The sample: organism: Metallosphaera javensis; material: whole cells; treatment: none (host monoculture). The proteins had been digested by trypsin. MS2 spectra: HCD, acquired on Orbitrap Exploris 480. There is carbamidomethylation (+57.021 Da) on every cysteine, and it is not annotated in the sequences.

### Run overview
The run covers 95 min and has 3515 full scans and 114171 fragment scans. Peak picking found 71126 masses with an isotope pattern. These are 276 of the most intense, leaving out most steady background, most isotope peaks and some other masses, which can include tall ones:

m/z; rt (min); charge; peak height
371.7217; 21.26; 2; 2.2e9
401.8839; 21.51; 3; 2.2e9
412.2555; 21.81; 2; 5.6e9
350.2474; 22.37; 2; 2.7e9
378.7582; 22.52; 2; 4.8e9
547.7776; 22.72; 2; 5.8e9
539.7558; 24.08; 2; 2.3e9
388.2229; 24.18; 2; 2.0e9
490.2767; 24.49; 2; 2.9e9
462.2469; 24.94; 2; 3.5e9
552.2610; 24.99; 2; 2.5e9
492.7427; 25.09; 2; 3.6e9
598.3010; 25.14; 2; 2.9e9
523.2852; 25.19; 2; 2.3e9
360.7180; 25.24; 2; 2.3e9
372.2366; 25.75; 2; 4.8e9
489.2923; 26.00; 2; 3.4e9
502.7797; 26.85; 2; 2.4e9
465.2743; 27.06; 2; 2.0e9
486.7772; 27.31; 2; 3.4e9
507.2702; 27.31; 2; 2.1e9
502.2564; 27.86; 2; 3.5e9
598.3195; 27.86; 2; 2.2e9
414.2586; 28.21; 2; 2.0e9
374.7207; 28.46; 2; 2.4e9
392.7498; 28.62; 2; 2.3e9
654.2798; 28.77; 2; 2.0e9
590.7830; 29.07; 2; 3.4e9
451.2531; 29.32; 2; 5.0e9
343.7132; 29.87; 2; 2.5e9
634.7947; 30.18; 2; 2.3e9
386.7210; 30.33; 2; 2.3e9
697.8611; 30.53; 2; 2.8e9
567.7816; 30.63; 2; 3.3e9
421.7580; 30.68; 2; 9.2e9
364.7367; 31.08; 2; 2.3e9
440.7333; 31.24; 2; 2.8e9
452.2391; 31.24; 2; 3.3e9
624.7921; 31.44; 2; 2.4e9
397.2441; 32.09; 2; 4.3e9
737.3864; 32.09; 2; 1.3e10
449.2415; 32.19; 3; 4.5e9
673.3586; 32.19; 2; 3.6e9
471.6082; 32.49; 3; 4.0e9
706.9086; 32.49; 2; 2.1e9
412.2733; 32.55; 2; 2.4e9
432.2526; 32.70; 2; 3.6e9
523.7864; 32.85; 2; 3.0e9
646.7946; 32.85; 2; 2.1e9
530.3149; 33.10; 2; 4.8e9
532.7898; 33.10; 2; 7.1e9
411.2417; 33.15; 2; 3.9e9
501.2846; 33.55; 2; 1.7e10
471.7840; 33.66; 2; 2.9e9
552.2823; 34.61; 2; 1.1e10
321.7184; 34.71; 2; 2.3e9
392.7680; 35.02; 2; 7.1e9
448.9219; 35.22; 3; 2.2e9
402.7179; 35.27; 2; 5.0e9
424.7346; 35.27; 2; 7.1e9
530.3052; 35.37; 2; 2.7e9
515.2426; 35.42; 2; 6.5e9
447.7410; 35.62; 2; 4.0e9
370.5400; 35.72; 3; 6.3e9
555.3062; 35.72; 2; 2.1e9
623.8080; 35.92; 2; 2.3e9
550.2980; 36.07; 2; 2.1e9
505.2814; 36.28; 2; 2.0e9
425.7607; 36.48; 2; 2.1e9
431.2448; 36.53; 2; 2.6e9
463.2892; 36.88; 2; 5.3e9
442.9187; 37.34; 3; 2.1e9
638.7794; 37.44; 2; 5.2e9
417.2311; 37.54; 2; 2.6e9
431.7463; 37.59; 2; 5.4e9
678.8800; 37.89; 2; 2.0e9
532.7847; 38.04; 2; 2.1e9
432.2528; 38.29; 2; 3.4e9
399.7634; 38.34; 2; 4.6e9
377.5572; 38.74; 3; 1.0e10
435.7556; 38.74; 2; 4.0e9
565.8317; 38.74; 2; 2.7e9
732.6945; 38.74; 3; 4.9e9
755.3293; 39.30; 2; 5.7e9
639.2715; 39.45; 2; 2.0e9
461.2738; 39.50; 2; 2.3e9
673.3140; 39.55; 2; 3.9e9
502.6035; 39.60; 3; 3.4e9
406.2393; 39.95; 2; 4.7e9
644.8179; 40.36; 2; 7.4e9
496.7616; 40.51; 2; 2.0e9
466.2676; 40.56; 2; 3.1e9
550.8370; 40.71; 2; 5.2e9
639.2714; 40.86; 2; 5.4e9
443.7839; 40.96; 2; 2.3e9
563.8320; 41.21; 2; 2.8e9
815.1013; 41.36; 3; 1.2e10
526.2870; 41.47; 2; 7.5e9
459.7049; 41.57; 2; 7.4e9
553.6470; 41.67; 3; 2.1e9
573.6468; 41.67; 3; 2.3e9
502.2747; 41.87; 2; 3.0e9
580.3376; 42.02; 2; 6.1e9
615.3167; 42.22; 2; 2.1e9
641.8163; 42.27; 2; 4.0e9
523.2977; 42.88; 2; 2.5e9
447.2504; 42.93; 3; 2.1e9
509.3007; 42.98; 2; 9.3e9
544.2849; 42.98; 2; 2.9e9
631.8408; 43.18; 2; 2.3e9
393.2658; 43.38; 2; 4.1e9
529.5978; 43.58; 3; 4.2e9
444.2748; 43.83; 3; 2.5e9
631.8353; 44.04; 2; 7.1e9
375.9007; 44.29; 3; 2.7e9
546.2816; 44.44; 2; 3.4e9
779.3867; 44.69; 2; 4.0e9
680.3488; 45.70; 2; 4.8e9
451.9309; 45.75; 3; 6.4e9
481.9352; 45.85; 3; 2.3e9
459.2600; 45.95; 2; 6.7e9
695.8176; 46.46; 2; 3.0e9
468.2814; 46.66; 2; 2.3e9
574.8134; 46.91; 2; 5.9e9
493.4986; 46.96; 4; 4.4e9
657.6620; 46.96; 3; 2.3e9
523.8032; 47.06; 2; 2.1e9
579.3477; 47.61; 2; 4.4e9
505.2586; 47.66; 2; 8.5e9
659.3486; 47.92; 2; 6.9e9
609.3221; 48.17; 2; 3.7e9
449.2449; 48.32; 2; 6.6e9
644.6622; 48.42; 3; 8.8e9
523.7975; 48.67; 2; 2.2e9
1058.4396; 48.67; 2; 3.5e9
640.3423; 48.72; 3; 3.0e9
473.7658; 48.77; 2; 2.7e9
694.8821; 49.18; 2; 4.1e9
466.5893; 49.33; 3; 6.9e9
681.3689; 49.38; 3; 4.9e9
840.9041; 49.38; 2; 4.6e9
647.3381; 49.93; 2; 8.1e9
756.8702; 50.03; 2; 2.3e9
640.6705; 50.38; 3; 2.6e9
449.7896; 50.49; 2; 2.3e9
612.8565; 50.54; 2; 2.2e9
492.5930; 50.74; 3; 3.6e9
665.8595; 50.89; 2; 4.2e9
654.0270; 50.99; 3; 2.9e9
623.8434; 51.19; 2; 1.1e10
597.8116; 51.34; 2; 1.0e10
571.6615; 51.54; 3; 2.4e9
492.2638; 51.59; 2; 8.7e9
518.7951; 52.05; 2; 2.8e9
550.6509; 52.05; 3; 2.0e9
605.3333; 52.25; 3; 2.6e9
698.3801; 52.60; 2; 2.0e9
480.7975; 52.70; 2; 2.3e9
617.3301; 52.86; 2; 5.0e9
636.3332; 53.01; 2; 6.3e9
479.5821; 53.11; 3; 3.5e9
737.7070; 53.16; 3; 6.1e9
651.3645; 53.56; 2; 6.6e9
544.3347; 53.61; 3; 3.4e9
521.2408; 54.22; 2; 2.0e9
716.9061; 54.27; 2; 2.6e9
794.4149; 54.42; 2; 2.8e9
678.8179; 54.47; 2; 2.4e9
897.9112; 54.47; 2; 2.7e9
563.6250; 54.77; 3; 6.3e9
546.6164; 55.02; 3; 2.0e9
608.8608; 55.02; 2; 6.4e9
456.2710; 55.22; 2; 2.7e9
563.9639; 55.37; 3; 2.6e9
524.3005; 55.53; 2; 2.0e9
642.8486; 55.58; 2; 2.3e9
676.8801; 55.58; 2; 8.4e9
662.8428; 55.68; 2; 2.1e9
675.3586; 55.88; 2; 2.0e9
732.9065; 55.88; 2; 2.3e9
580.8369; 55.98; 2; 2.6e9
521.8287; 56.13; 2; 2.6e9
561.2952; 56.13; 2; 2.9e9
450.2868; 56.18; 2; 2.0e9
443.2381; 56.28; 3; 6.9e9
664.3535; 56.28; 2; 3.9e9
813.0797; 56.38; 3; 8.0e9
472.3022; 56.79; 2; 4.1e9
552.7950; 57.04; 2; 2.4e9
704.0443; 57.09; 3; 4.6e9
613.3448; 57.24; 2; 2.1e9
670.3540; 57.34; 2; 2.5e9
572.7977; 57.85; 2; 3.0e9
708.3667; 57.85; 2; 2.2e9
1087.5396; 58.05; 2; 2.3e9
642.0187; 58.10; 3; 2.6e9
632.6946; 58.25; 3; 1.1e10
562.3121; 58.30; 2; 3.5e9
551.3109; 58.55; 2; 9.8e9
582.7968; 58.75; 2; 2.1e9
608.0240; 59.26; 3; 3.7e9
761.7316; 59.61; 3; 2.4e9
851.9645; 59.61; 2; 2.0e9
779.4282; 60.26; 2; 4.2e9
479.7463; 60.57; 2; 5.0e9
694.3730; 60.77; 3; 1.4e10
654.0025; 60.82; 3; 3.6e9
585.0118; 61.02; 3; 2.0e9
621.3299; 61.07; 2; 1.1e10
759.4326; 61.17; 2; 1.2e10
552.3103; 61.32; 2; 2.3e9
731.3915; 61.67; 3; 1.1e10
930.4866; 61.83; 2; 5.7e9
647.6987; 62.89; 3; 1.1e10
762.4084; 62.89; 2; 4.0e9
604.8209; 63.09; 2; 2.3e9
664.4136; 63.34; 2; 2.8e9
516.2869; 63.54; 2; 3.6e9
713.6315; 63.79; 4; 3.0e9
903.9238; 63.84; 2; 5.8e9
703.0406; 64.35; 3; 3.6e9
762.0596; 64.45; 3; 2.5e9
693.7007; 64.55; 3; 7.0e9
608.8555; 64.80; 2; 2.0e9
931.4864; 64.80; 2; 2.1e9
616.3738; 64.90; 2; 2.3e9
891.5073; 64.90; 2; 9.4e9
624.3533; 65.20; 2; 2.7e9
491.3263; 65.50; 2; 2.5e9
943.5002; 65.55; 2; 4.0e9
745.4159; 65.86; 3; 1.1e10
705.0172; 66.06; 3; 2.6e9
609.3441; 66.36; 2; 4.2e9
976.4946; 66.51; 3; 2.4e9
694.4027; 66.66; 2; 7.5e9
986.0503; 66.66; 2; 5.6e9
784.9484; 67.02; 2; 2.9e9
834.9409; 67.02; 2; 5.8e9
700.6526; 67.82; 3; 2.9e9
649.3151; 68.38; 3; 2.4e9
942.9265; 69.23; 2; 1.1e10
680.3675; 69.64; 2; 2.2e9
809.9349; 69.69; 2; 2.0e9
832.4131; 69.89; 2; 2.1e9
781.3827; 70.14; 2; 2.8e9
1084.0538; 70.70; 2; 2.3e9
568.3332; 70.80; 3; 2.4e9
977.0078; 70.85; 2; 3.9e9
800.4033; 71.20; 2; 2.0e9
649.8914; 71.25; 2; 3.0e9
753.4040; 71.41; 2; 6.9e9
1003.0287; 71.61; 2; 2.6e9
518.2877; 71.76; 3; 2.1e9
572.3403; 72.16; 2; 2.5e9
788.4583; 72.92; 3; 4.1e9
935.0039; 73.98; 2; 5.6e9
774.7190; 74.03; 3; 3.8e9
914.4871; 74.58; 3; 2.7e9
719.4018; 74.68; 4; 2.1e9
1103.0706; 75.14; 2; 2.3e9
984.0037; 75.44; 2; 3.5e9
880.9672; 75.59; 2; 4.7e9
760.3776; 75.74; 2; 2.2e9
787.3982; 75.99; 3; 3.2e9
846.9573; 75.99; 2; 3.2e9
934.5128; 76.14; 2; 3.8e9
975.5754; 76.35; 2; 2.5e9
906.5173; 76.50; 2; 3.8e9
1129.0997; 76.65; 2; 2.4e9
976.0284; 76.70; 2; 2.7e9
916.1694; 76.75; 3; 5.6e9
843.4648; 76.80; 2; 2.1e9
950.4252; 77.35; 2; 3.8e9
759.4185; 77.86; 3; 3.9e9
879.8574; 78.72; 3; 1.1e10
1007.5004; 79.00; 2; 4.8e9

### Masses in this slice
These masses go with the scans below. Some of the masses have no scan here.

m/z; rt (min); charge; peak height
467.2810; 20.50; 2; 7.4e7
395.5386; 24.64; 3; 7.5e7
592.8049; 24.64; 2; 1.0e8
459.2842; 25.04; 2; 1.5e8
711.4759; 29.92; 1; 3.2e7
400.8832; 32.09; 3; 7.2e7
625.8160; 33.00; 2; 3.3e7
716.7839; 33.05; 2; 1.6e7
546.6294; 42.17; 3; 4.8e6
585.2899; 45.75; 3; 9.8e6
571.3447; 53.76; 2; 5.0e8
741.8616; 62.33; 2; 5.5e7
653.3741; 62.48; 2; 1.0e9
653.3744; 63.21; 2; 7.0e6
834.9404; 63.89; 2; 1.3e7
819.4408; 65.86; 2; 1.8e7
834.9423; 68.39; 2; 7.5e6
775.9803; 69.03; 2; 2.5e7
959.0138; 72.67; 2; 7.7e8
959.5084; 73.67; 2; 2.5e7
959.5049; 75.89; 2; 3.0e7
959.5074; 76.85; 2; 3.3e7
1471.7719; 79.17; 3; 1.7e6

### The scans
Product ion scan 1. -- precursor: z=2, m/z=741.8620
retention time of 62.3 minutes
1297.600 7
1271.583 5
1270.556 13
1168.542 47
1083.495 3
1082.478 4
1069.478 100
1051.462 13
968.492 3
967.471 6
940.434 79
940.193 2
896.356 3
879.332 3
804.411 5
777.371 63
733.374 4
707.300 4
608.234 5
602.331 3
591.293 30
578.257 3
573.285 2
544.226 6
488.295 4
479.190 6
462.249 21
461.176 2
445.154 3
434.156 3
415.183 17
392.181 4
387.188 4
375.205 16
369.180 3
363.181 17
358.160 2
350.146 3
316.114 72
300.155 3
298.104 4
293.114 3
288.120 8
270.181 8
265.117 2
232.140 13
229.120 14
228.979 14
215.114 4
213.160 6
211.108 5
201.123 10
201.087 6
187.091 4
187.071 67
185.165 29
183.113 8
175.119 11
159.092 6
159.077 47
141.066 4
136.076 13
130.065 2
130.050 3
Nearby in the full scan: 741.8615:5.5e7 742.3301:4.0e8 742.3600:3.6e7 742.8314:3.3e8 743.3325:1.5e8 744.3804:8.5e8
Assignment: VIGMDYAMNLPMK
Estimated confidence: probable, 90%
Ions assigned:
375.205 y3+
488.295 y4+
602.331 y5+
733.374 y6+
804.411 y7+
967.471 y8+
1270.556 y11+
213.160 b2+
270.181 b3+
185.165 a2+
136.076 immonium Y
Probable co-eluting peptide: DAEVEYWEVMGR (2+, m/z 742.33): y1+ 175.119, b2+ 187.071, y2+ 232.140, b3+ 316.114, y3+ 363.181, b4+ 415.183, y4+ 462.249, b5+ 544.226, y5+ 591.293, y6+ 777.371, y7+ 940.434, y8+ 1069.478, y9+ 1168.542

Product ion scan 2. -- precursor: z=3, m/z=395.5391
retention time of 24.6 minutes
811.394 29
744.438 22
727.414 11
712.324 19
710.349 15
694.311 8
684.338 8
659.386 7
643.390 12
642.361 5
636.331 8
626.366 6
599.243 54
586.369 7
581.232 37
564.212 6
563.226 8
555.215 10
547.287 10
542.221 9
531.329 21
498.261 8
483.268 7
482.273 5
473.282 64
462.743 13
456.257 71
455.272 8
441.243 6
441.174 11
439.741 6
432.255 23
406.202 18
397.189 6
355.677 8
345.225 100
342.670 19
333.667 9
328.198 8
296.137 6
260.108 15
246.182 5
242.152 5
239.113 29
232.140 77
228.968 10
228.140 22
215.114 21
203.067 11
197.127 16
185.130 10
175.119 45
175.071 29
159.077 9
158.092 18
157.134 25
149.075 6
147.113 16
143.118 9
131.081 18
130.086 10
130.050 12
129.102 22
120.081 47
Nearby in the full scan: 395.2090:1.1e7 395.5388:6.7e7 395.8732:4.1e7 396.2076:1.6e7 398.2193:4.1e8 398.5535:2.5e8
Assignment: DSTHTGIQLGR
Estimated confidence: confident, 99%
Ions assigned:
175.119 y1+
232.140 y2+
345.225 y3+
473.282 y4+
586.369 y5+
643.390 y6+
744.438 y7+
203.067 b2+
441.174 b4+
542.221 b5+
599.243 b6+
712.324 b7+
158.092 y1-NH3+
215.114 y2-NH3+
328.198 y3-NH3+
455.272 y4-H2O+
456.257 y4-NH3+
626.366 y6-NH3+
727.414 y7-NH3+
483.268 y9-NH3++
581.232 b6-H2O+
694.311 b7-H2O+
175.071 a2+
131.081 TG-CO internal
159.077 TG internal
239.113 TH internal
242.152 IQ internal
296.137 HTG internal

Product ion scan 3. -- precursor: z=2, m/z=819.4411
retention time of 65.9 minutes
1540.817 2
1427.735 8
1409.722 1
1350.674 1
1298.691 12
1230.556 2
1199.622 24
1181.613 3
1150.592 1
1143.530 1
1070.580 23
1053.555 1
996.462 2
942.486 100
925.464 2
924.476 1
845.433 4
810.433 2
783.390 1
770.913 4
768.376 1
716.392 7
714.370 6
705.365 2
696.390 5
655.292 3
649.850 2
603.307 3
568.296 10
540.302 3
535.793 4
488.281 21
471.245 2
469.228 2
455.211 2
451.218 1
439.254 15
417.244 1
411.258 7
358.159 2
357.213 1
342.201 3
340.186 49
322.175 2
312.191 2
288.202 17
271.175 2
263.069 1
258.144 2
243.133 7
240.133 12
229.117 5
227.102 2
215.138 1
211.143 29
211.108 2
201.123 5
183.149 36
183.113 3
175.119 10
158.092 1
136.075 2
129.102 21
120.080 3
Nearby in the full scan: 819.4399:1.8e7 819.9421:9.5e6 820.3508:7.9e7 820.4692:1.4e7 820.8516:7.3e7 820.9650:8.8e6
Assignment: PLEVEKPELDAEIR
Estimated confidence: confident, 99%
Ions assigned:
175.119 y1+
288.202 y2+
417.244 y3+
488.281 y4+
603.307 y5+
716.392 y6+
845.433 y7+
942.486 y8+
1070.580 y9+
535.793 y9++
1199.622 y10+
1298.691 y11+
649.850 y11++
1427.735 y12+
714.370 y12++
1540.817 y13+
770.913 y13++
211.143 b2+
340.186 b3+
439.254 b4+
568.296 b5+
696.390 b6+
1150.592 b10+
1350.674 b12+
158.092 y1-NH3+
271.175 y2-NH3+
924.476 y8-H2O+
925.464 y8-NH3+
1053.555 y9-NH3+
1181.613 y10-H2O+
1409.722 y12-H2O+
705.365 y12-H2O++
322.175 b3-H2O+
183.149 a2+
312.191 a3+
411.258 a4+
540.302 a5+
810.433 parent-H2O++
201.123 EV-CO internal
211.108 EV-H2O internal
215.138 LE-CO internal
227.102 PE internal
229.117 EV internal
240.133 EK-H2O internal
243.133 LE internal
258.144 EK internal
342.201 LEV internal
357.213 VEK internal
358.159 EVE internal
455.211 PELD internal
471.245 LEVE internal
655.292 PELDAE internal

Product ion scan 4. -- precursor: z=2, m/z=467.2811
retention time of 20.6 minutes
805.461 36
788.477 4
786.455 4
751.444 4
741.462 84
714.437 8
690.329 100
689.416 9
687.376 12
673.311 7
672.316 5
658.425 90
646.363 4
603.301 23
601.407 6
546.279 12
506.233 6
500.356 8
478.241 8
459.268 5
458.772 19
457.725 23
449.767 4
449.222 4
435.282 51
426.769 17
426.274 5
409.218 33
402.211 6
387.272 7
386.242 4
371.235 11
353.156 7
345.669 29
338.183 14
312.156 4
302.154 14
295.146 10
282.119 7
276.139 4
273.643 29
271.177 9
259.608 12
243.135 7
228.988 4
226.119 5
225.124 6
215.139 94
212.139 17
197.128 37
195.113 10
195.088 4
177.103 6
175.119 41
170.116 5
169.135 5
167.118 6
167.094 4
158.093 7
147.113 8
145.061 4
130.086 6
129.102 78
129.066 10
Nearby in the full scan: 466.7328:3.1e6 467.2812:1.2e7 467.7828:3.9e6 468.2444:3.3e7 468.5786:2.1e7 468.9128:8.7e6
Assignment: KM[+15.9949]GTIVIR
Estimated confidence: confident, 99%
Ions assigned:
175.119 y1+
387.272 y3+
500.356 y4+
601.407 y5+
658.425 y6+
805.461 y7+
276.139 b2+
646.363 b6+
158.093 y1-NH3+
271.177 y2-NH3+
741.462 y7-CH4SO+
212.139 b2-CH4SO+
435.282 parent-CH4SO++
458.772 parent-NH3++

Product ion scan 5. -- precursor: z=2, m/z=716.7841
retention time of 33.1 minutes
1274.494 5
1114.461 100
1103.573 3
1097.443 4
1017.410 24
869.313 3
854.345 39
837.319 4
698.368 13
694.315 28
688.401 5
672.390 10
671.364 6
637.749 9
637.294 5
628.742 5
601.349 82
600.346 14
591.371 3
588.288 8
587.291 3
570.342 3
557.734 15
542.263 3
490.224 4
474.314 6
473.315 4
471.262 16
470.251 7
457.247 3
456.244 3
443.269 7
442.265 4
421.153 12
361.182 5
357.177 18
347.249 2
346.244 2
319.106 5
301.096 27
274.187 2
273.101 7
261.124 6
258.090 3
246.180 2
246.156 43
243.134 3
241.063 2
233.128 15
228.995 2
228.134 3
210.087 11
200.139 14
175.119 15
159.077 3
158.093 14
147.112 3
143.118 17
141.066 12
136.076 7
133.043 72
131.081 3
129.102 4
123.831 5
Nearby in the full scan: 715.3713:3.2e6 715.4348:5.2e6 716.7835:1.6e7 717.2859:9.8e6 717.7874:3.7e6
Assignment: GTCPYCGFEDAR
Estimated confidence: confident, 99%
Ions assigned:
175.119 y1+
246.156 y2+
361.182 y3+
490.224 y4+
637.294 y5+
694.315 y6+
854.345 y7+
1017.410 y8+
1114.461 y9+
557.734 y9++
1274.494 y10+
637.749 y10++
159.077 b2+
319.106 b3+
158.093 y1-NH3+
837.319 y7-NH3+
1097.443 y9-NH3+
628.742 y10-H2O++
141.066 b2-H2O+
301.096 b3-H2O+
131.081 a2+
233.128 PY-CO internal
258.090 CP internal
261.124 PY internal
421.153 CPY internal
133.043 immonium C(cam)
136.076 immonium Y

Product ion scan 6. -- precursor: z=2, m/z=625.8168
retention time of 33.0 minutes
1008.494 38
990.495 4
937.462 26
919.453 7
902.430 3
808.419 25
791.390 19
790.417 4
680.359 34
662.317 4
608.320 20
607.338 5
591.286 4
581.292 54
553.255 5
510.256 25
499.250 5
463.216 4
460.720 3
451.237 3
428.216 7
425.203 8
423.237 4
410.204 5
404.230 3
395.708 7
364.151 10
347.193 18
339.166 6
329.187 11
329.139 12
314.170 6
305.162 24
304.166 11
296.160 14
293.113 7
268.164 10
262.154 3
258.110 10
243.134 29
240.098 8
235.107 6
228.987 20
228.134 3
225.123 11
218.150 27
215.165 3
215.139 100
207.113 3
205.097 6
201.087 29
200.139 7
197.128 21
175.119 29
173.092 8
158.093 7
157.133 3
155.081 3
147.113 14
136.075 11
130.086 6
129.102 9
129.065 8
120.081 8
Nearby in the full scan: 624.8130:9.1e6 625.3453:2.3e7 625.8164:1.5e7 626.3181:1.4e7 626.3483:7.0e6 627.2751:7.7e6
Assignment: ELAEQVAYEAK
Estimated confidence: confident, 99%
Ions assigned:
147.113 y1+
218.150 y2+
347.193 y3+
510.256 y4+
581.292 y5+
680.359 y6+
808.419 y7+
937.462 y8+
1008.494 y9+
243.134 b2+
314.170 b3+
129.102 y1-H2O+
130.086 y1-NH3+
200.139 y2-H2O+
791.390 y7-NH3+
395.708 y7-H2O++
919.453 y8-H2O+
460.720 y8-NH3++
990.495 y9-H2O+
225.123 b2-H2O+
296.160 b3-H2O+
425.203 b4-H2O+
553.255 b5-H2O+
215.139 a2+
173.092 AE-CO internal
201.087 AE internal
207.113 AY-CO internal
228.134 QV internal
235.107 AY internal
240.098 EQ-H2O internal
258.110 EQ internal
293.113 YE internal
364.151 AYE internal
428.216 AEQV internal
463.216 VAYE internal
136.075 immonium Y

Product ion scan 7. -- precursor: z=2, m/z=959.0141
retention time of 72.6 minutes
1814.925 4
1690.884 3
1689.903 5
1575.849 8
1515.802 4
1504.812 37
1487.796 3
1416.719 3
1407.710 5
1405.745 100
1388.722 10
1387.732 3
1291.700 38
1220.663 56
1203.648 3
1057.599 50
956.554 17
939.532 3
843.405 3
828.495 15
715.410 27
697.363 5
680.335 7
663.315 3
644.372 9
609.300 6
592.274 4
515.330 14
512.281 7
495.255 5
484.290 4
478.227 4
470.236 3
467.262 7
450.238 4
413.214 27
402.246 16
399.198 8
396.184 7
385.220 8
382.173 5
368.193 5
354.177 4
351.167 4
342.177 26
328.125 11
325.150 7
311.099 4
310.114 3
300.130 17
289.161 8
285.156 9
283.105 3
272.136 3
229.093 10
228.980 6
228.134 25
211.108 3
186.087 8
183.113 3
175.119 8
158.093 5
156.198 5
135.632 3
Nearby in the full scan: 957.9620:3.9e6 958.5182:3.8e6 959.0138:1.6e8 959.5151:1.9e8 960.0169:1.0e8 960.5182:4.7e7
Assignment: LNNAVNAYTQIAEILNR
Estimated confidence: confident, 99%
Ions assigned:
175.119 y1+
289.161 y2+
402.246 y3+
515.330 y4+
644.372 y5+
715.410 y6+
828.495 y7+
956.554 y8+
1057.599 y9+
1220.663 y10+
1291.700 y11+
1405.745 y12+
1504.812 y13+
1575.849 y14+
1689.903 y15+
228.134 b2+
342.177 b3+
413.214 b4+
512.281 b5+
697.363 b7+
158.093 y1-NH3+
272.136 y2-NH3+
385.220 y3-NH3+
939.532 y8-NH3+
1387.732 y12-H2O+
1388.722 y12-NH3+
1487.796 y13-NH3+
211.108 b2-NH3+
325.150 b3-NH3+
396.184 b4-NH3+
495.255 b5-NH3+
609.300 b6-NH3+
680.335 b7-NH3+
843.405 b8-NH3+
484.290 a5+
186.087 NA internal
229.093 NN internal
285.156 NAV internal
300.130 NNA internal
399.198 NNAV internal

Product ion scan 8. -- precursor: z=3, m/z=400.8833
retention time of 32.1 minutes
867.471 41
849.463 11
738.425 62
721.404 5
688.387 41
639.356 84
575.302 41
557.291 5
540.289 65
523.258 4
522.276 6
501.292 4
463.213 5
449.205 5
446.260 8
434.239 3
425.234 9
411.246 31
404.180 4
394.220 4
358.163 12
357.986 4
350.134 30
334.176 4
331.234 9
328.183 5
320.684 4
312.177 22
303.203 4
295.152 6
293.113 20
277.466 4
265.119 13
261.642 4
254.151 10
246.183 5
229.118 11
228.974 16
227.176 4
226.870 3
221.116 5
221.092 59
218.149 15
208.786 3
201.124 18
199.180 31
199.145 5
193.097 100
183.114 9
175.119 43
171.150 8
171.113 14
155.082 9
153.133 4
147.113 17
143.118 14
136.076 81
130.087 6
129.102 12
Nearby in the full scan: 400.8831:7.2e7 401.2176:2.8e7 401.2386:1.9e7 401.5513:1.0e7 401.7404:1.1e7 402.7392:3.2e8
Assignment: IGYEVVEVHR
Estimated confidence: confident, 99%
Ions assigned:
175.119 y1+
312.177 y2+
411.246 y3+
540.289 y4+
639.356 y5+
738.425 y6+
867.471 y7+
434.239 y7++
171.113 b2+
334.176 b3+
463.213 b4+
295.152 y2-NH3+
394.220 y3-NH3+
522.276 y4-H2O+
523.258 y4-NH3+
261.642 y4-H2O++
721.404 y6-NH3+
849.463 y7-H2O+
425.234 y7-H2O++
143.118 a2+
171.150 VV-CO internal
193.097 GY-CO internal
199.145 VV internal
201.124 EV-CO internal
221.092 GY internal
229.118 EV internal
265.119 YE-CO internal
293.113 YE internal
350.134 GYE internal
449.205 GYEV internal
136.076 immonium Y

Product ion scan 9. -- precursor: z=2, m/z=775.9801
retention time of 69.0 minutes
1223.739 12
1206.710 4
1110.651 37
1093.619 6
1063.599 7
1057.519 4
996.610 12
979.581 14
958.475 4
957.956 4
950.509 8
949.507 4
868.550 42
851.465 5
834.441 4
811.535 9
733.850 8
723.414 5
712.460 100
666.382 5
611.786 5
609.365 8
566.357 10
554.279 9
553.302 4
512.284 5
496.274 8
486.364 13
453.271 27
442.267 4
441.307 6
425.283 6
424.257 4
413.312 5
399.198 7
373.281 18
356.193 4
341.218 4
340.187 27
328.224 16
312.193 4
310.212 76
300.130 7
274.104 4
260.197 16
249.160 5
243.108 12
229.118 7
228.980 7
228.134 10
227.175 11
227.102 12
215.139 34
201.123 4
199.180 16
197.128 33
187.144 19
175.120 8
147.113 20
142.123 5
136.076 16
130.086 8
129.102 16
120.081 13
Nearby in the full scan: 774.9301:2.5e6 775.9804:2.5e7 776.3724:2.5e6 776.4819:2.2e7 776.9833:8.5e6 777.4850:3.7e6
Assignment: LTLLNQGVPEIIIK
Estimated confidence: confident, 99%
Ions assigned:
147.113 y1+
260.197 y2+
373.281 y3+
486.364 y4+
712.460 y6+
811.535 y7+
868.550 y8+
996.610 y9+
1110.651 y10+
1223.739 y11+
215.139 b2+
328.224 b3+
441.307 b4+
129.102 y1-H2O+
130.086 y1-NH3+
979.581 y9-NH3+
1093.619 y10-NH3+
1206.710 y11-NH3+
197.128 b2-H2O+
310.212 b3-H2O+
666.382 b6-NH3+
187.144 a2+
413.312 a4+
199.180 LL-CO internal
227.102 PE internal
227.175 LL internal
228.134 LN internal
243.108 NQ internal
300.130 NQG internal
340.187 PEI internal
341.218 LLN internal
356.193 LNQ internal
399.198 NQGV internal
442.267 TLLN internal
453.271 PEII internal
566.357 PEIII internal

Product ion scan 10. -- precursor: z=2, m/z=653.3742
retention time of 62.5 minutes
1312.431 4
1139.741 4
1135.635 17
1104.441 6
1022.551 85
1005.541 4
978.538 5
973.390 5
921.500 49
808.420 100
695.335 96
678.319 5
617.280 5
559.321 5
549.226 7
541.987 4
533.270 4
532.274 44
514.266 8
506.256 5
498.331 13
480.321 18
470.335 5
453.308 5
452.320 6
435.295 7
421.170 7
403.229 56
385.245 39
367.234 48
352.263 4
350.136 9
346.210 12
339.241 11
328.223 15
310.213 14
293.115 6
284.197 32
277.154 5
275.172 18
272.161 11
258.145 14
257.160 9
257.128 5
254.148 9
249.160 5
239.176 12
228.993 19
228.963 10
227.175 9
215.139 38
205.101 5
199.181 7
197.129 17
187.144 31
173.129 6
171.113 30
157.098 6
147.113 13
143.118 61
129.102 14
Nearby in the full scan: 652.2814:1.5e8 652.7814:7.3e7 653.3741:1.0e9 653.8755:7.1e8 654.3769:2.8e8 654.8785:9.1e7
Assignment: GLITLLYEGAQK
Estimated confidence: confident, 99%
Ions assigned:
147.113 y1+
275.172 y2+
346.210 y3+
403.229 y4+
532.274 y5+
695.335 y6+
808.420 y7+
921.500 y8+
1022.551 y9+
1135.635 y10+
171.113 b2+
284.197 b3+
385.245 b4+
498.331 b5+
129.102 y1-H2O+
257.160 y2-H2O+
258.145 y2-NH3+
514.266 y5-H2O+
678.319 y6-NH3+
559.321 y10-H2O++
367.234 b4-H2O+
480.321 b5-H2O+
143.118 a2+
470.335 a5+
187.144 IT-CO internal
197.129 IT-H2O internal
199.181 LI-CO internal
215.139 IT internal
227.175 LI internal
249.160 LY-CO internal
277.154 LY internal
293.115 YE internal
310.213 LIT-H2O internal
328.223 LIT internal
350.136 YEG internal
421.170 YEGA internal

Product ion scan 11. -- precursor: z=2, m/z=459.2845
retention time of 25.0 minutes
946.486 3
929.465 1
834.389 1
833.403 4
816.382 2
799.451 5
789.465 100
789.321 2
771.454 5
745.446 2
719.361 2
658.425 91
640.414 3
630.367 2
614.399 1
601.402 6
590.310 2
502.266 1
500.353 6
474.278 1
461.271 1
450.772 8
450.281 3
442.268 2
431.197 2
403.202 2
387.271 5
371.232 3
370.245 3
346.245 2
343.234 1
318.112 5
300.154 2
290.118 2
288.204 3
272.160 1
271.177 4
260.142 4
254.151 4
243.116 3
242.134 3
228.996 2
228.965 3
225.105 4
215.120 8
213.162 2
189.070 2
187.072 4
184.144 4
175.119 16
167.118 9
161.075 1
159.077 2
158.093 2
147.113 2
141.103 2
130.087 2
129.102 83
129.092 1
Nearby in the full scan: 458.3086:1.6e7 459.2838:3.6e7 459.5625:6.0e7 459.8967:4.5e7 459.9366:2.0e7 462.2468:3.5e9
Relative to scan 4, the neutral mass is about 15.99 Da lighter. Recurring here: scan 4's y1+, y3+, y4+, y5+ and y6+. Shifted by that mass: scan 4's b2+ to 260.142, b6+ to 630.367, y7+ to 789.465.
Assignment: KMGTIVIR
Estimated confidence: confident, 99%
Ions assigned:
175.119 y1+
288.204 y2+
387.271 y3+
500.353 y4+
601.402 y5+
658.425 y6+
789.465 y7+
260.142 b2+
630.367 b6+
158.093 y1-NH3+
271.177 y2-NH3+
370.245 y3-NH3+
640.414 y6-H2O+
771.454 y7-H2O+
242.134 b2-H2O+
243.116 b2-NH3+
450.281 parent-H2O++
450.772 parent-NH3++
159.077 GT internal
213.162 IV internal
254.151 GTI-H2O internal
272.160 GTI internal
290.118 MGT internal
371.232 GTIV internal
403.202 MGTI internal
Probable co-eluting peptide: MGEIINEEDAKK (3+, m/z 459.56): y1+ 147.113, b2+ 189.070, b3+ 318.112, y3+ 346.245, b4+ 431.197, y4+ 461.271, y5+ 590.310, y6+ 719.361, y7+ 833.403, y8+ 946.486

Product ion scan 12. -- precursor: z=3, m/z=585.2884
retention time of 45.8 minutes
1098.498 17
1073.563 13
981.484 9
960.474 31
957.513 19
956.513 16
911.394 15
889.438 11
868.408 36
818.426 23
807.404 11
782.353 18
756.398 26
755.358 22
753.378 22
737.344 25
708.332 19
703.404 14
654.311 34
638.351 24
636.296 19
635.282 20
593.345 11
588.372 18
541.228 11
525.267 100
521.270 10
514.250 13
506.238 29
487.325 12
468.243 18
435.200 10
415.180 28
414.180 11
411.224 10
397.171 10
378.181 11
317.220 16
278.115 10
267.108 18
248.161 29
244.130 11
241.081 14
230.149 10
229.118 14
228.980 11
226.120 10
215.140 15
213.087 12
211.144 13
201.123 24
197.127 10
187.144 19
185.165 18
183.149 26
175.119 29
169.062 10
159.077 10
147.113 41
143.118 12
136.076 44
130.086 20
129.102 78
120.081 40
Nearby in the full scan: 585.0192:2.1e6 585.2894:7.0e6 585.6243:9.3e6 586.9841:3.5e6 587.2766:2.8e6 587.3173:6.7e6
Assignment: EGEDKITLDDIGGYTK
Estimated confidence: confident, 99%
Ions assigned:
147.113 y1+
248.161 y2+
411.224 y3+
468.243 y4+
525.267 y5+
638.351 y6+
753.378 y7+
868.408 y8+
981.484 y9+
129.102 y1-H2O+
130.086 y1-NH3+
230.149 y2-H2O+
169.062 b2-H2O+
541.228 b5-H2O+
654.311 b6-H2O+
755.358 b7-H2O+
378.181 b7-H2O++
1098.498 b10-H2O+
159.077 a2+
278.115 GGY internal
136.076 immonium Y
Probable co-eluting peptide: NELHVDVEDDTGIGIK (3+, m/z 585.29): y3+ 317.220, y5+ 487.325, y6+ 588.372, b6+ 708.332, b7+ 807.404, y8+ 818.426

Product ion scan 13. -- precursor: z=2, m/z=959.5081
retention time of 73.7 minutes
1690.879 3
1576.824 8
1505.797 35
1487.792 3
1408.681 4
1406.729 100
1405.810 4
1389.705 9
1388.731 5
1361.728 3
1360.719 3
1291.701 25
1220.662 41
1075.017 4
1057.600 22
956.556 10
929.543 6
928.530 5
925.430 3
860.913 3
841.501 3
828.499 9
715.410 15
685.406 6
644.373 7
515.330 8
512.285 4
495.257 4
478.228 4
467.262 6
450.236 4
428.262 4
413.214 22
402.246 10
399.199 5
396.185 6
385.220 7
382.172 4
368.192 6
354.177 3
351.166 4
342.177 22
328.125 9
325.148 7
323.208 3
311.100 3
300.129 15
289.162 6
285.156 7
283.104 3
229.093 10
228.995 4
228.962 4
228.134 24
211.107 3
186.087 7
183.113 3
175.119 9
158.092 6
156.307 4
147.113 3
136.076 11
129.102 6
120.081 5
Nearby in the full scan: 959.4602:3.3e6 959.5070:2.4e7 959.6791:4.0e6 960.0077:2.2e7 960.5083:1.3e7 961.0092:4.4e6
Compared with scan 7, the neutral mass is about 0.99 Da heavier. The peaks in common include that scan's y4+, y5+, y6+, y7+, y8+, y9+, y10+ and y11+. Shifted by that mass: that scan's y12+ to 1406.729, y13+ to 1505.797, y14+ to 1576.824, y15+ to 1690.879.
Assignment: LNNAVN[+0.9840]AYTQIAEILNR
Estimated confidence: confident, 99%
Ions assigned:
175.119 y1+
289.162 y2+
402.246 y3+
515.330 y4+
644.373 y5+
715.410 y6+
828.499 y7+
956.556 y8+
1057.600 y9+
1220.662 y10+
1291.701 y11+
1406.729 y12+
1505.797 y13+
1576.824 y14+
1690.879 y15+
228.134 b2+
342.177 b3+
413.214 b4+
512.285 b5+
158.092 y1-NH3+
385.220 y3-NH3+
1389.705 y12-NH3+
1487.792 y13-H2O+
211.107 b2-NH3+
325.148 b3-NH3+
396.185 b4-NH3+
495.257 b5-NH3+
186.087 NA internal
229.093 NN internal
285.156 NAV internal
300.129 NNA internal
399.199 NNAV internal
136.076 immonium Y

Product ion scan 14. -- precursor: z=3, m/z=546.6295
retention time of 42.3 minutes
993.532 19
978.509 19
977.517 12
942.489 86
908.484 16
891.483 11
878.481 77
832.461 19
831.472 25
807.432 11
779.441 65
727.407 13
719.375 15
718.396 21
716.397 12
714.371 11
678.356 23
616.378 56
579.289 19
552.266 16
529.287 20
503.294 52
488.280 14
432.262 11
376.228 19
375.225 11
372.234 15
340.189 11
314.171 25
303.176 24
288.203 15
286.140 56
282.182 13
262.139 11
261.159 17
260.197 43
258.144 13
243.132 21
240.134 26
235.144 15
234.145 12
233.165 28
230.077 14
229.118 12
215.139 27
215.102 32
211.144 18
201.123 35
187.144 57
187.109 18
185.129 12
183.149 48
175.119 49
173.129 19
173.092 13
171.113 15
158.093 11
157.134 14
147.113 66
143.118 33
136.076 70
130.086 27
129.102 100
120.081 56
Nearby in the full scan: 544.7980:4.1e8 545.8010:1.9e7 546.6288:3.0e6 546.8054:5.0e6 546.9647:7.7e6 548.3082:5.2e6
The same neutral mass as scan 3, at another charge, but 24 min earlier. The peaks in common include scan 3's b2+, b3+, y1+, y2+, y4+, y6+, y8+ and y12++.
Assignment: PLEVEKPELDAEIR
Estimated confidence: confident, 99%
Ions assigned:
175.119 y1+
288.203 y2+
488.280 y4+
716.397 y6+
942.489 y8+
714.371 y12++
211.144 b2+
340.189 b3+
158.093 y1-NH3+
183.149 a2+

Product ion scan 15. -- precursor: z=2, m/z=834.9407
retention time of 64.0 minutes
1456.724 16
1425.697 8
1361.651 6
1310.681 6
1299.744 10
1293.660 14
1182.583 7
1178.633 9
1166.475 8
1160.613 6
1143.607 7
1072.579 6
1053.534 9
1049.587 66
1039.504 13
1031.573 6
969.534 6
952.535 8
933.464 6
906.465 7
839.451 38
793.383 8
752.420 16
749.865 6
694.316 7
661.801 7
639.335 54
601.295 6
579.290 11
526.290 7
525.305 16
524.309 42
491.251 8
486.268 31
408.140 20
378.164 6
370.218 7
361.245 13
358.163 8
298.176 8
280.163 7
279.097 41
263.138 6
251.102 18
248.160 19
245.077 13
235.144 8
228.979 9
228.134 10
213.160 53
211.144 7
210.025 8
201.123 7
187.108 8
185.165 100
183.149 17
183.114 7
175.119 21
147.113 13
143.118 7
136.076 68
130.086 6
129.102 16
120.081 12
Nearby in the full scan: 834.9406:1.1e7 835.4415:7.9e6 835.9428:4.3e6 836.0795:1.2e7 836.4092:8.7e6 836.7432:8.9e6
Assignment: LVYDEPISIDYLTK
Estimated confidence: confident, 99%
Ions assigned:
147.113 y1+
248.160 y2+
361.245 y3+
524.309 y4+
639.335 y5+
752.420 y6+
839.451 y7+
952.535 y8+
1049.587 y9+
1178.633 y10+
1293.660 y11+
1456.724 y12+
213.160 b2+
491.251 b4+
129.102 y1-H2O+
130.086 y1-NH3+
1031.573 y9-H2O+
1160.613 y10-H2O+
185.165 a2+
183.114 IS-H2O internal
183.149 PI-CO internal
201.123 IS internal
211.144 PI internal
235.144 VY-CO internal
245.077 DE internal
251.102 YD-CO internal
263.138 VY internal
279.097 YD internal
280.163 PIS-H2O internal
298.176 PIS internal
378.164 VYD internal
408.140 YDE internal
526.290 PISID internal
136.076 immonium Y

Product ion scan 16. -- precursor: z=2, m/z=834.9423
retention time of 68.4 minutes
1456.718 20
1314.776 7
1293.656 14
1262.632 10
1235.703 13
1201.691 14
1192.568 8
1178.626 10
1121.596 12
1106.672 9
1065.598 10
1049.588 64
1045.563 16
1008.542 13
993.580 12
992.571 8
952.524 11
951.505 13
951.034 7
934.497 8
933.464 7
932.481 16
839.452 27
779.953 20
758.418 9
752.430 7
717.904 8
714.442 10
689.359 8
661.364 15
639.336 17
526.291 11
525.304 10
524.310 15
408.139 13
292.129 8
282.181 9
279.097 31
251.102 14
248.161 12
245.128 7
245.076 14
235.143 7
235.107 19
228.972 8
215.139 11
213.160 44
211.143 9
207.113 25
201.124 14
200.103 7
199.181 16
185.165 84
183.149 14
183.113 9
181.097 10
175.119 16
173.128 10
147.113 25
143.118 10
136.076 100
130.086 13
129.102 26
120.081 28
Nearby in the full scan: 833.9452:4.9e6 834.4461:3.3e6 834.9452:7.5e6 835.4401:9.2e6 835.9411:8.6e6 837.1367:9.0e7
The same precursor as scan 15, but 4 min later. Shared peaks include scan 15's y5+, y6+, y7+, y8+, y9+, y10+, y11+ and y12+.
Assignment: LVYDEPISIDYLTK
Estimated confidence: confident, 99%
Ions assigned:
147.113 y1+
248.161 y2+
524.310 y4+
639.336 y5+
752.430 y6+
839.452 y7+
952.524 y8+
1049.588 y9+
525.304 y9++
1178.626 y10+
1293.656 y11+
1456.718 y12+
213.160 b2+
129.102 y1-H2O+
130.086 y1-NH3+
185.165 a2+
173.128 IS-CO internal
183.113 IS-H2O internal
183.149 PI-CO internal
201.124 IS internal
211.143 PI internal
215.139 LT internal
245.076 DE internal
251.102 YD-CO internal
279.097 YD internal
408.139 YDE internal
526.291 PISID internal
136.076 immonium Y

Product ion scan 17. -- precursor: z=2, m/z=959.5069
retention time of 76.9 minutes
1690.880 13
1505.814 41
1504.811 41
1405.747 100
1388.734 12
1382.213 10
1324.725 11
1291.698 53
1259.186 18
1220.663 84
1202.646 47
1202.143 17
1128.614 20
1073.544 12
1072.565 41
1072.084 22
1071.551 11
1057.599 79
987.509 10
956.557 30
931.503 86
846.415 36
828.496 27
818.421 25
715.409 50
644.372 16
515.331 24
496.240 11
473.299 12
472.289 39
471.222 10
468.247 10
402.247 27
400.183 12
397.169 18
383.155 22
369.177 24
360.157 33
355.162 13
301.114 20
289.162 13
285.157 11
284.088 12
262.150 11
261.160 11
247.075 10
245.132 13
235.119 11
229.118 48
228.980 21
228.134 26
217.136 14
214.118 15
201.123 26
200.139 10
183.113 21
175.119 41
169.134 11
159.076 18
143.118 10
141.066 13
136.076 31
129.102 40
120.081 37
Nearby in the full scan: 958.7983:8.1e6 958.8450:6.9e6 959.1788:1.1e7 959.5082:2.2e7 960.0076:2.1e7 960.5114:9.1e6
Assignment: LNN[+0.9840]AVNAYTQIAEILNR
Estimated confidence: possible, 50%
Also possible: LN[+0.9840]NAVNAYTQIAEILNR - possible, 45%
Too few site-determining ions to place the modification firmly.
Ions assigned under the best match:
175.119 y1+
289.162 y2+
402.247 y3+
515.331 y4+
644.372 y5+
715.409 y6+
828.496 y7+
956.557 y8+
1057.599 y9+
1220.663 y10+
1291.698 y11+
1405.747 y12+
1504.811 y13+
1690.880 y15+
228.134 b2+
1202.646 y10-H2O+
397.169 b4-NH3+
496.240 b5-NH3+
200.139 a2+
214.118 VN internal
285.157 AVN internal
301.114 NN[+0.9840]A internal
400.183 NN[+0.9840]AV internal
136.076 immonium Y
1505.814 y13+ iso1

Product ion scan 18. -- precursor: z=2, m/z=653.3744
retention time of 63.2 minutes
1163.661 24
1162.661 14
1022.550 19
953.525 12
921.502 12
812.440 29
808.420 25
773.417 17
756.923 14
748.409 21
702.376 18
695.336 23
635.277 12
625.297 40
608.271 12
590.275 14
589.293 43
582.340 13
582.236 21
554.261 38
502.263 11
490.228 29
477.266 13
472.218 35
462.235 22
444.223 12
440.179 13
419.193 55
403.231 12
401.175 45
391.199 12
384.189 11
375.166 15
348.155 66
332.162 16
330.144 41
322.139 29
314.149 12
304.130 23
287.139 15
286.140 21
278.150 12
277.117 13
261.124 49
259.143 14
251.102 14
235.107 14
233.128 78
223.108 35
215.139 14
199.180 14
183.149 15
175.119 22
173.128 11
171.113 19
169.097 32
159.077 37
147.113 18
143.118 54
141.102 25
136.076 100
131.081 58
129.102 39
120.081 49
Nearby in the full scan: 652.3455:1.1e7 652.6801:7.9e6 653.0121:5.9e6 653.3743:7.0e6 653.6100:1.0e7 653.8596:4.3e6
The same precursor as scan 10. The peaks in common include that scan's b2+, y1+, y4+, y6+, y7+, y8+ and y9+.
Assignment: GLITLLYEGAQK
Estimated confidence: confident, 99%
Ions assigned:
147.113 y1+
403.231 y4+
695.336 y6+
808.420 y7+
921.502 y8+
1022.550 y9+
171.113 b2+
129.102 y1-H2O+
143.118 a2+
136.076 immonium Y

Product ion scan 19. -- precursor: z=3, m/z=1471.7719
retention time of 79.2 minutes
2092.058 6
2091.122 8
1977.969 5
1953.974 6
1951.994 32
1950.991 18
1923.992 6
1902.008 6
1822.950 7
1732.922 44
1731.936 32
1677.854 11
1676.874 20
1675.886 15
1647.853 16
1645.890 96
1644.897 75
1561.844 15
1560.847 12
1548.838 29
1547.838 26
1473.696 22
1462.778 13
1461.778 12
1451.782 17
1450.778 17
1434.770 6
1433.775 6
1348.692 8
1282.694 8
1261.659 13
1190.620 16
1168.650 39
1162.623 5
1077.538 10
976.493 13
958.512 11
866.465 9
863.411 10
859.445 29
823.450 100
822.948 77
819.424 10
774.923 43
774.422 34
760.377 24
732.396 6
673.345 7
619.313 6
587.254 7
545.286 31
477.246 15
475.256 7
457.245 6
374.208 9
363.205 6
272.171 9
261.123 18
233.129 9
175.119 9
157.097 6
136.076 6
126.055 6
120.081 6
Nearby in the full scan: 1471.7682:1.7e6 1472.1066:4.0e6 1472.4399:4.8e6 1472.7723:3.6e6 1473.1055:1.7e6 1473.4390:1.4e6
Assignment: WREDLYLTIASIVDFQPYITSGISPPPANPLVVSQPCIR
Estimated confidence: confident, 99%
Ions assigned:
175.119 y1+
545.286 y4+
673.345 y5+
760.377 y6+
859.445 y7+
958.512 y8+
1168.650 y10+
1282.694 y11+
1450.778 y13+
1547.838 y14+
774.422 y14++
1644.897 y15+
822.948 y15++
1731.936 y16+
866.465 y16++
587.254 b4+
863.411 b6+
976.493 b7+
1077.538 b8+
1190.620 b9+
1261.659 b10+
1348.692 b11+
1461.778 b12+
1560.847 b13+
1675.886 b14+
1822.950 b15+
1950.991 b16+
1162.623 a9+
1433.775 a12+
233.129 PY-CO internal
261.123 PY internal
363.205 PPPA internal
374.208 PYI internal
475.256 IVDF internal
477.246 PPPAN internal
619.313 PYITSG internal
120.081 immonium F
136.076 immonium Y
774.923 y14++ iso1
823.450 y15++ iso1
1434.770 a12+ iso1
1451.782 y13+ iso1
1462.778 b12+ iso1
1548.838 y14+ iso1
1561.844 b13+ iso1
1645.890 y15+ iso1
1951.994 b16+ iso1

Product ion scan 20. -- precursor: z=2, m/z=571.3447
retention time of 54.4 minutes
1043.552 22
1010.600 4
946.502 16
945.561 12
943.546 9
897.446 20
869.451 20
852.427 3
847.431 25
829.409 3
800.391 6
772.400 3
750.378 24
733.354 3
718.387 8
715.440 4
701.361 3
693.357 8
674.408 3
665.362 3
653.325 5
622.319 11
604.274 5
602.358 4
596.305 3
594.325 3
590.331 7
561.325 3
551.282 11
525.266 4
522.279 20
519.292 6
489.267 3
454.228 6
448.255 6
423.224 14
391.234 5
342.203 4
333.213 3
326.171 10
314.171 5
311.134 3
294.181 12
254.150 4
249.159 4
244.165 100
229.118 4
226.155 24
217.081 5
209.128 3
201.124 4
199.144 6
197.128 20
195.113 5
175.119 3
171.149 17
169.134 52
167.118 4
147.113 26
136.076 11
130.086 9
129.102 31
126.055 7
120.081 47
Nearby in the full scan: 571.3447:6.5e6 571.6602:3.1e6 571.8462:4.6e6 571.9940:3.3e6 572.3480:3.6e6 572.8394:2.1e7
Assignment: PVGTIIVESVK
Estimated confidence: likely, 75%
Ions assigned:
147.113 y1+
333.213 y3+
561.325 y5+
674.408 y6+
945.561 y9+
197.128 b2+
254.150 b3+
129.102 y1-H2O+
130.086 y1-NH3+
169.134 a2+
226.155 a3+
342.203 IVE internal

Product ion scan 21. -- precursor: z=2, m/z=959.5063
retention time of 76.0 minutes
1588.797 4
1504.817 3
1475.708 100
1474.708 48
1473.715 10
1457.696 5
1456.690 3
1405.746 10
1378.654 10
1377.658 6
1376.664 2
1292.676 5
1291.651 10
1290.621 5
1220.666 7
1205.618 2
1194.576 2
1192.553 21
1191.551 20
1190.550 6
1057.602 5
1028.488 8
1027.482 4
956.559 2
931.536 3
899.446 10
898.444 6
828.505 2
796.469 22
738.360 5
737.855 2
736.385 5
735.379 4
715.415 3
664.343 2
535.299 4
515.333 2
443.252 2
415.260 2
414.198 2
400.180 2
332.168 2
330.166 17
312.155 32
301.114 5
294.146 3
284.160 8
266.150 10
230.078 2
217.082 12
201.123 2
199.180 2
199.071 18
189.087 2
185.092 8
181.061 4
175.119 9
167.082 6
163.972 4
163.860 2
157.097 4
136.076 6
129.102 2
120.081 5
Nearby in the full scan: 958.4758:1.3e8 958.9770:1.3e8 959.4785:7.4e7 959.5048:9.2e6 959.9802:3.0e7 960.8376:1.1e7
The same precursor as scan 13, but 2 min later. A modification may sit on another residue here, which would move the fragments between the two sites. The peaks in common include scan 13's y1+, y4+, y6+, y7+, y8+, y9+ and y10+.
Assignment: LN[+0.9840]NAVNAYTQIAEILNR
Estimated confidence: possible, 60%
Also possible: LNN[+0.9840]AVNAYTQIAEILNR - unlikely, 30%
Too few site-determining ions to place the modification firmly.
Ions assigned under the best match:
175.119 y1+
515.333 y4+
715.415 y6+
828.505 y7+
956.559 y8+
1057.602 y9+
1220.666 y10+
1405.746 y12+
1504.817 y13+
414.198 b4+
201.123 a2+
136.076 immonium Y

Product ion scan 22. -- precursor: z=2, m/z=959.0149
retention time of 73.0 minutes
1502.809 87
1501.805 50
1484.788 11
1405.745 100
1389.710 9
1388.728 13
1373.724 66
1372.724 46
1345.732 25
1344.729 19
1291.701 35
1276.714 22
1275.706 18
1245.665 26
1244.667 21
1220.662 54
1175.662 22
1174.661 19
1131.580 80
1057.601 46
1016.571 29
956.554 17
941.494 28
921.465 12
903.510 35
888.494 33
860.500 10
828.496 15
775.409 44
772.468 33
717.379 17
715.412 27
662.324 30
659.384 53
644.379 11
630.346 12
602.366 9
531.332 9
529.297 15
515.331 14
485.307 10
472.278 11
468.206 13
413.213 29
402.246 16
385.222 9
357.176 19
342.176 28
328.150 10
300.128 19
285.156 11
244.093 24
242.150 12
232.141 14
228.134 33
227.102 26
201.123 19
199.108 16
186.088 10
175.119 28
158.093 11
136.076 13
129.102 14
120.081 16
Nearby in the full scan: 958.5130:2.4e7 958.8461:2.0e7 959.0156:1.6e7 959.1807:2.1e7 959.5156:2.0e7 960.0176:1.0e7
Same precursor as scan 7 and at about the same time. Shared peaks include scan 7's y5+, y6+, y7+, y8+, y9+, y10+, y11+ and y12+.
Assignment: LNNAVNAYTQIAEILNR
Estimated confidence: confident, 99%
Ions assigned:
175.119 y1+
402.246 y3+
515.331 y4+
644.379 y5+
715.412 y6+
828.496 y7+
956.554 y8+
1057.601 y9+
529.297 y9++
1220.662 y10+
1291.701 y11+
1405.745 y12+
228.134 b2+
342.176 b3+
413.213 b4+
158.093 y1-NH3+
385.222 y3-NH3+
1388.728 y12-NH3+
285.156 NAV internal
136.076 immonium Y

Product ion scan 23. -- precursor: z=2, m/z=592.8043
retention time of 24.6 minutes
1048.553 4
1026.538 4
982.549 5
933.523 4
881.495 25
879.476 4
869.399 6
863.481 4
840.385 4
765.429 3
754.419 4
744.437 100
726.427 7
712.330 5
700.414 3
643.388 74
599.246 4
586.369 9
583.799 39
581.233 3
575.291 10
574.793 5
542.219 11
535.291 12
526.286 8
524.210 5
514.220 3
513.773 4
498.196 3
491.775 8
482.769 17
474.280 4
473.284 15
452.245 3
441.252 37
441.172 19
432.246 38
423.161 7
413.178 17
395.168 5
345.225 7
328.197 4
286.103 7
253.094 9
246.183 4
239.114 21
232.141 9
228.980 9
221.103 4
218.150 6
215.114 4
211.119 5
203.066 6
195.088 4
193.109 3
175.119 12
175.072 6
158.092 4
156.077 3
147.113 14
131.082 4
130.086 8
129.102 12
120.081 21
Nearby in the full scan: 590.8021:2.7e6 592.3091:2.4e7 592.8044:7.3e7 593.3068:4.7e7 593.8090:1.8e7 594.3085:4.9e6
Same neutral mass as scan 2, at another charge and at about the same time. Shared peaks include that scan's b7+, y1+, y2+, y3+, y4+, y5+, y6+ and y7+.
Assignment: DSTHTGIQLGR
Estimated confidence: confident, 99%
Ions assigned:
175.119 y1+
232.141 y2+
345.225 y3+
473.284 y4+
586.369 y5+
643.388 y6+
744.437 y7+
881.495 y8+
441.252 y8++
982.549 y9+
491.775 y9++
535.291 y10++
203.066 b2+
441.172 b4+
542.219 b5+
599.246 b6+
712.330 b7+
840.385 b8+
158.092 y1-NH3+
215.114 y2-NH3+
328.197 y3-NH3+
726.427 y7-H2O+
863.481 y8-H2O+
432.246 y8-H2O++
482.769 y9-H2O++
526.286 y10-H2O++
286.103 b3-H2O+
423.161 b4-H2O+
524.210 b5-H2O+
581.233 b6-H2O+
175.072 a2+
413.178 a4+
583.799 parent-H2O++
211.119 TH-CO internal
221.103 TH-H2O internal
239.114 TH internal

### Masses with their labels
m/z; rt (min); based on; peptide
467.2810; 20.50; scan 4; KM[+15.9949]GTIVIR
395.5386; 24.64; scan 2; DSTHTGIQLGR
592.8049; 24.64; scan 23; DSTHTGIQLGR
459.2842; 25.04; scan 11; KMGTIVIR
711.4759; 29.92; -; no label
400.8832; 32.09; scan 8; IGYEVVEVHR
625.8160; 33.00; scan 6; ELAEQVAYEAK
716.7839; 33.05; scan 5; GTCPYCGFEDAR
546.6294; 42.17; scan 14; PLEVEKPELDAEIR
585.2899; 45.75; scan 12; EGEDKITLDDIGGYTK
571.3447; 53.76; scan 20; PVGTIIVESVK (uncertain)
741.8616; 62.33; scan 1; VIGMDYAMNLPMK
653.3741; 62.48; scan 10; GLITLLYEGAQK
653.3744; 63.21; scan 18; GLITLLYEGAQK
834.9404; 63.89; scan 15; LVYDEPISIDYLTK
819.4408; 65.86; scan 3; PLEVEKPELDAEIR
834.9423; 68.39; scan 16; LVYDEPISIDYLTK
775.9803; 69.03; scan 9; LTLLNQGVPEIIIK
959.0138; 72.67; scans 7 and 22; LNNAVNAYTQIAEILNR
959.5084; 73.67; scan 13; LNNAVN[+0.9840]AYTQIAEILNR
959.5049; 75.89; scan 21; LN[+0.9840]NAVNAYTQIAEILNR (site uncertain)
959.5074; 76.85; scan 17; LNN[+0.9840]AVNAYTQIAEILNR (site uncertain)
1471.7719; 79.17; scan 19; WREDLYLTIASIVDFQPYITSGISPPPANPLVVSQPCIR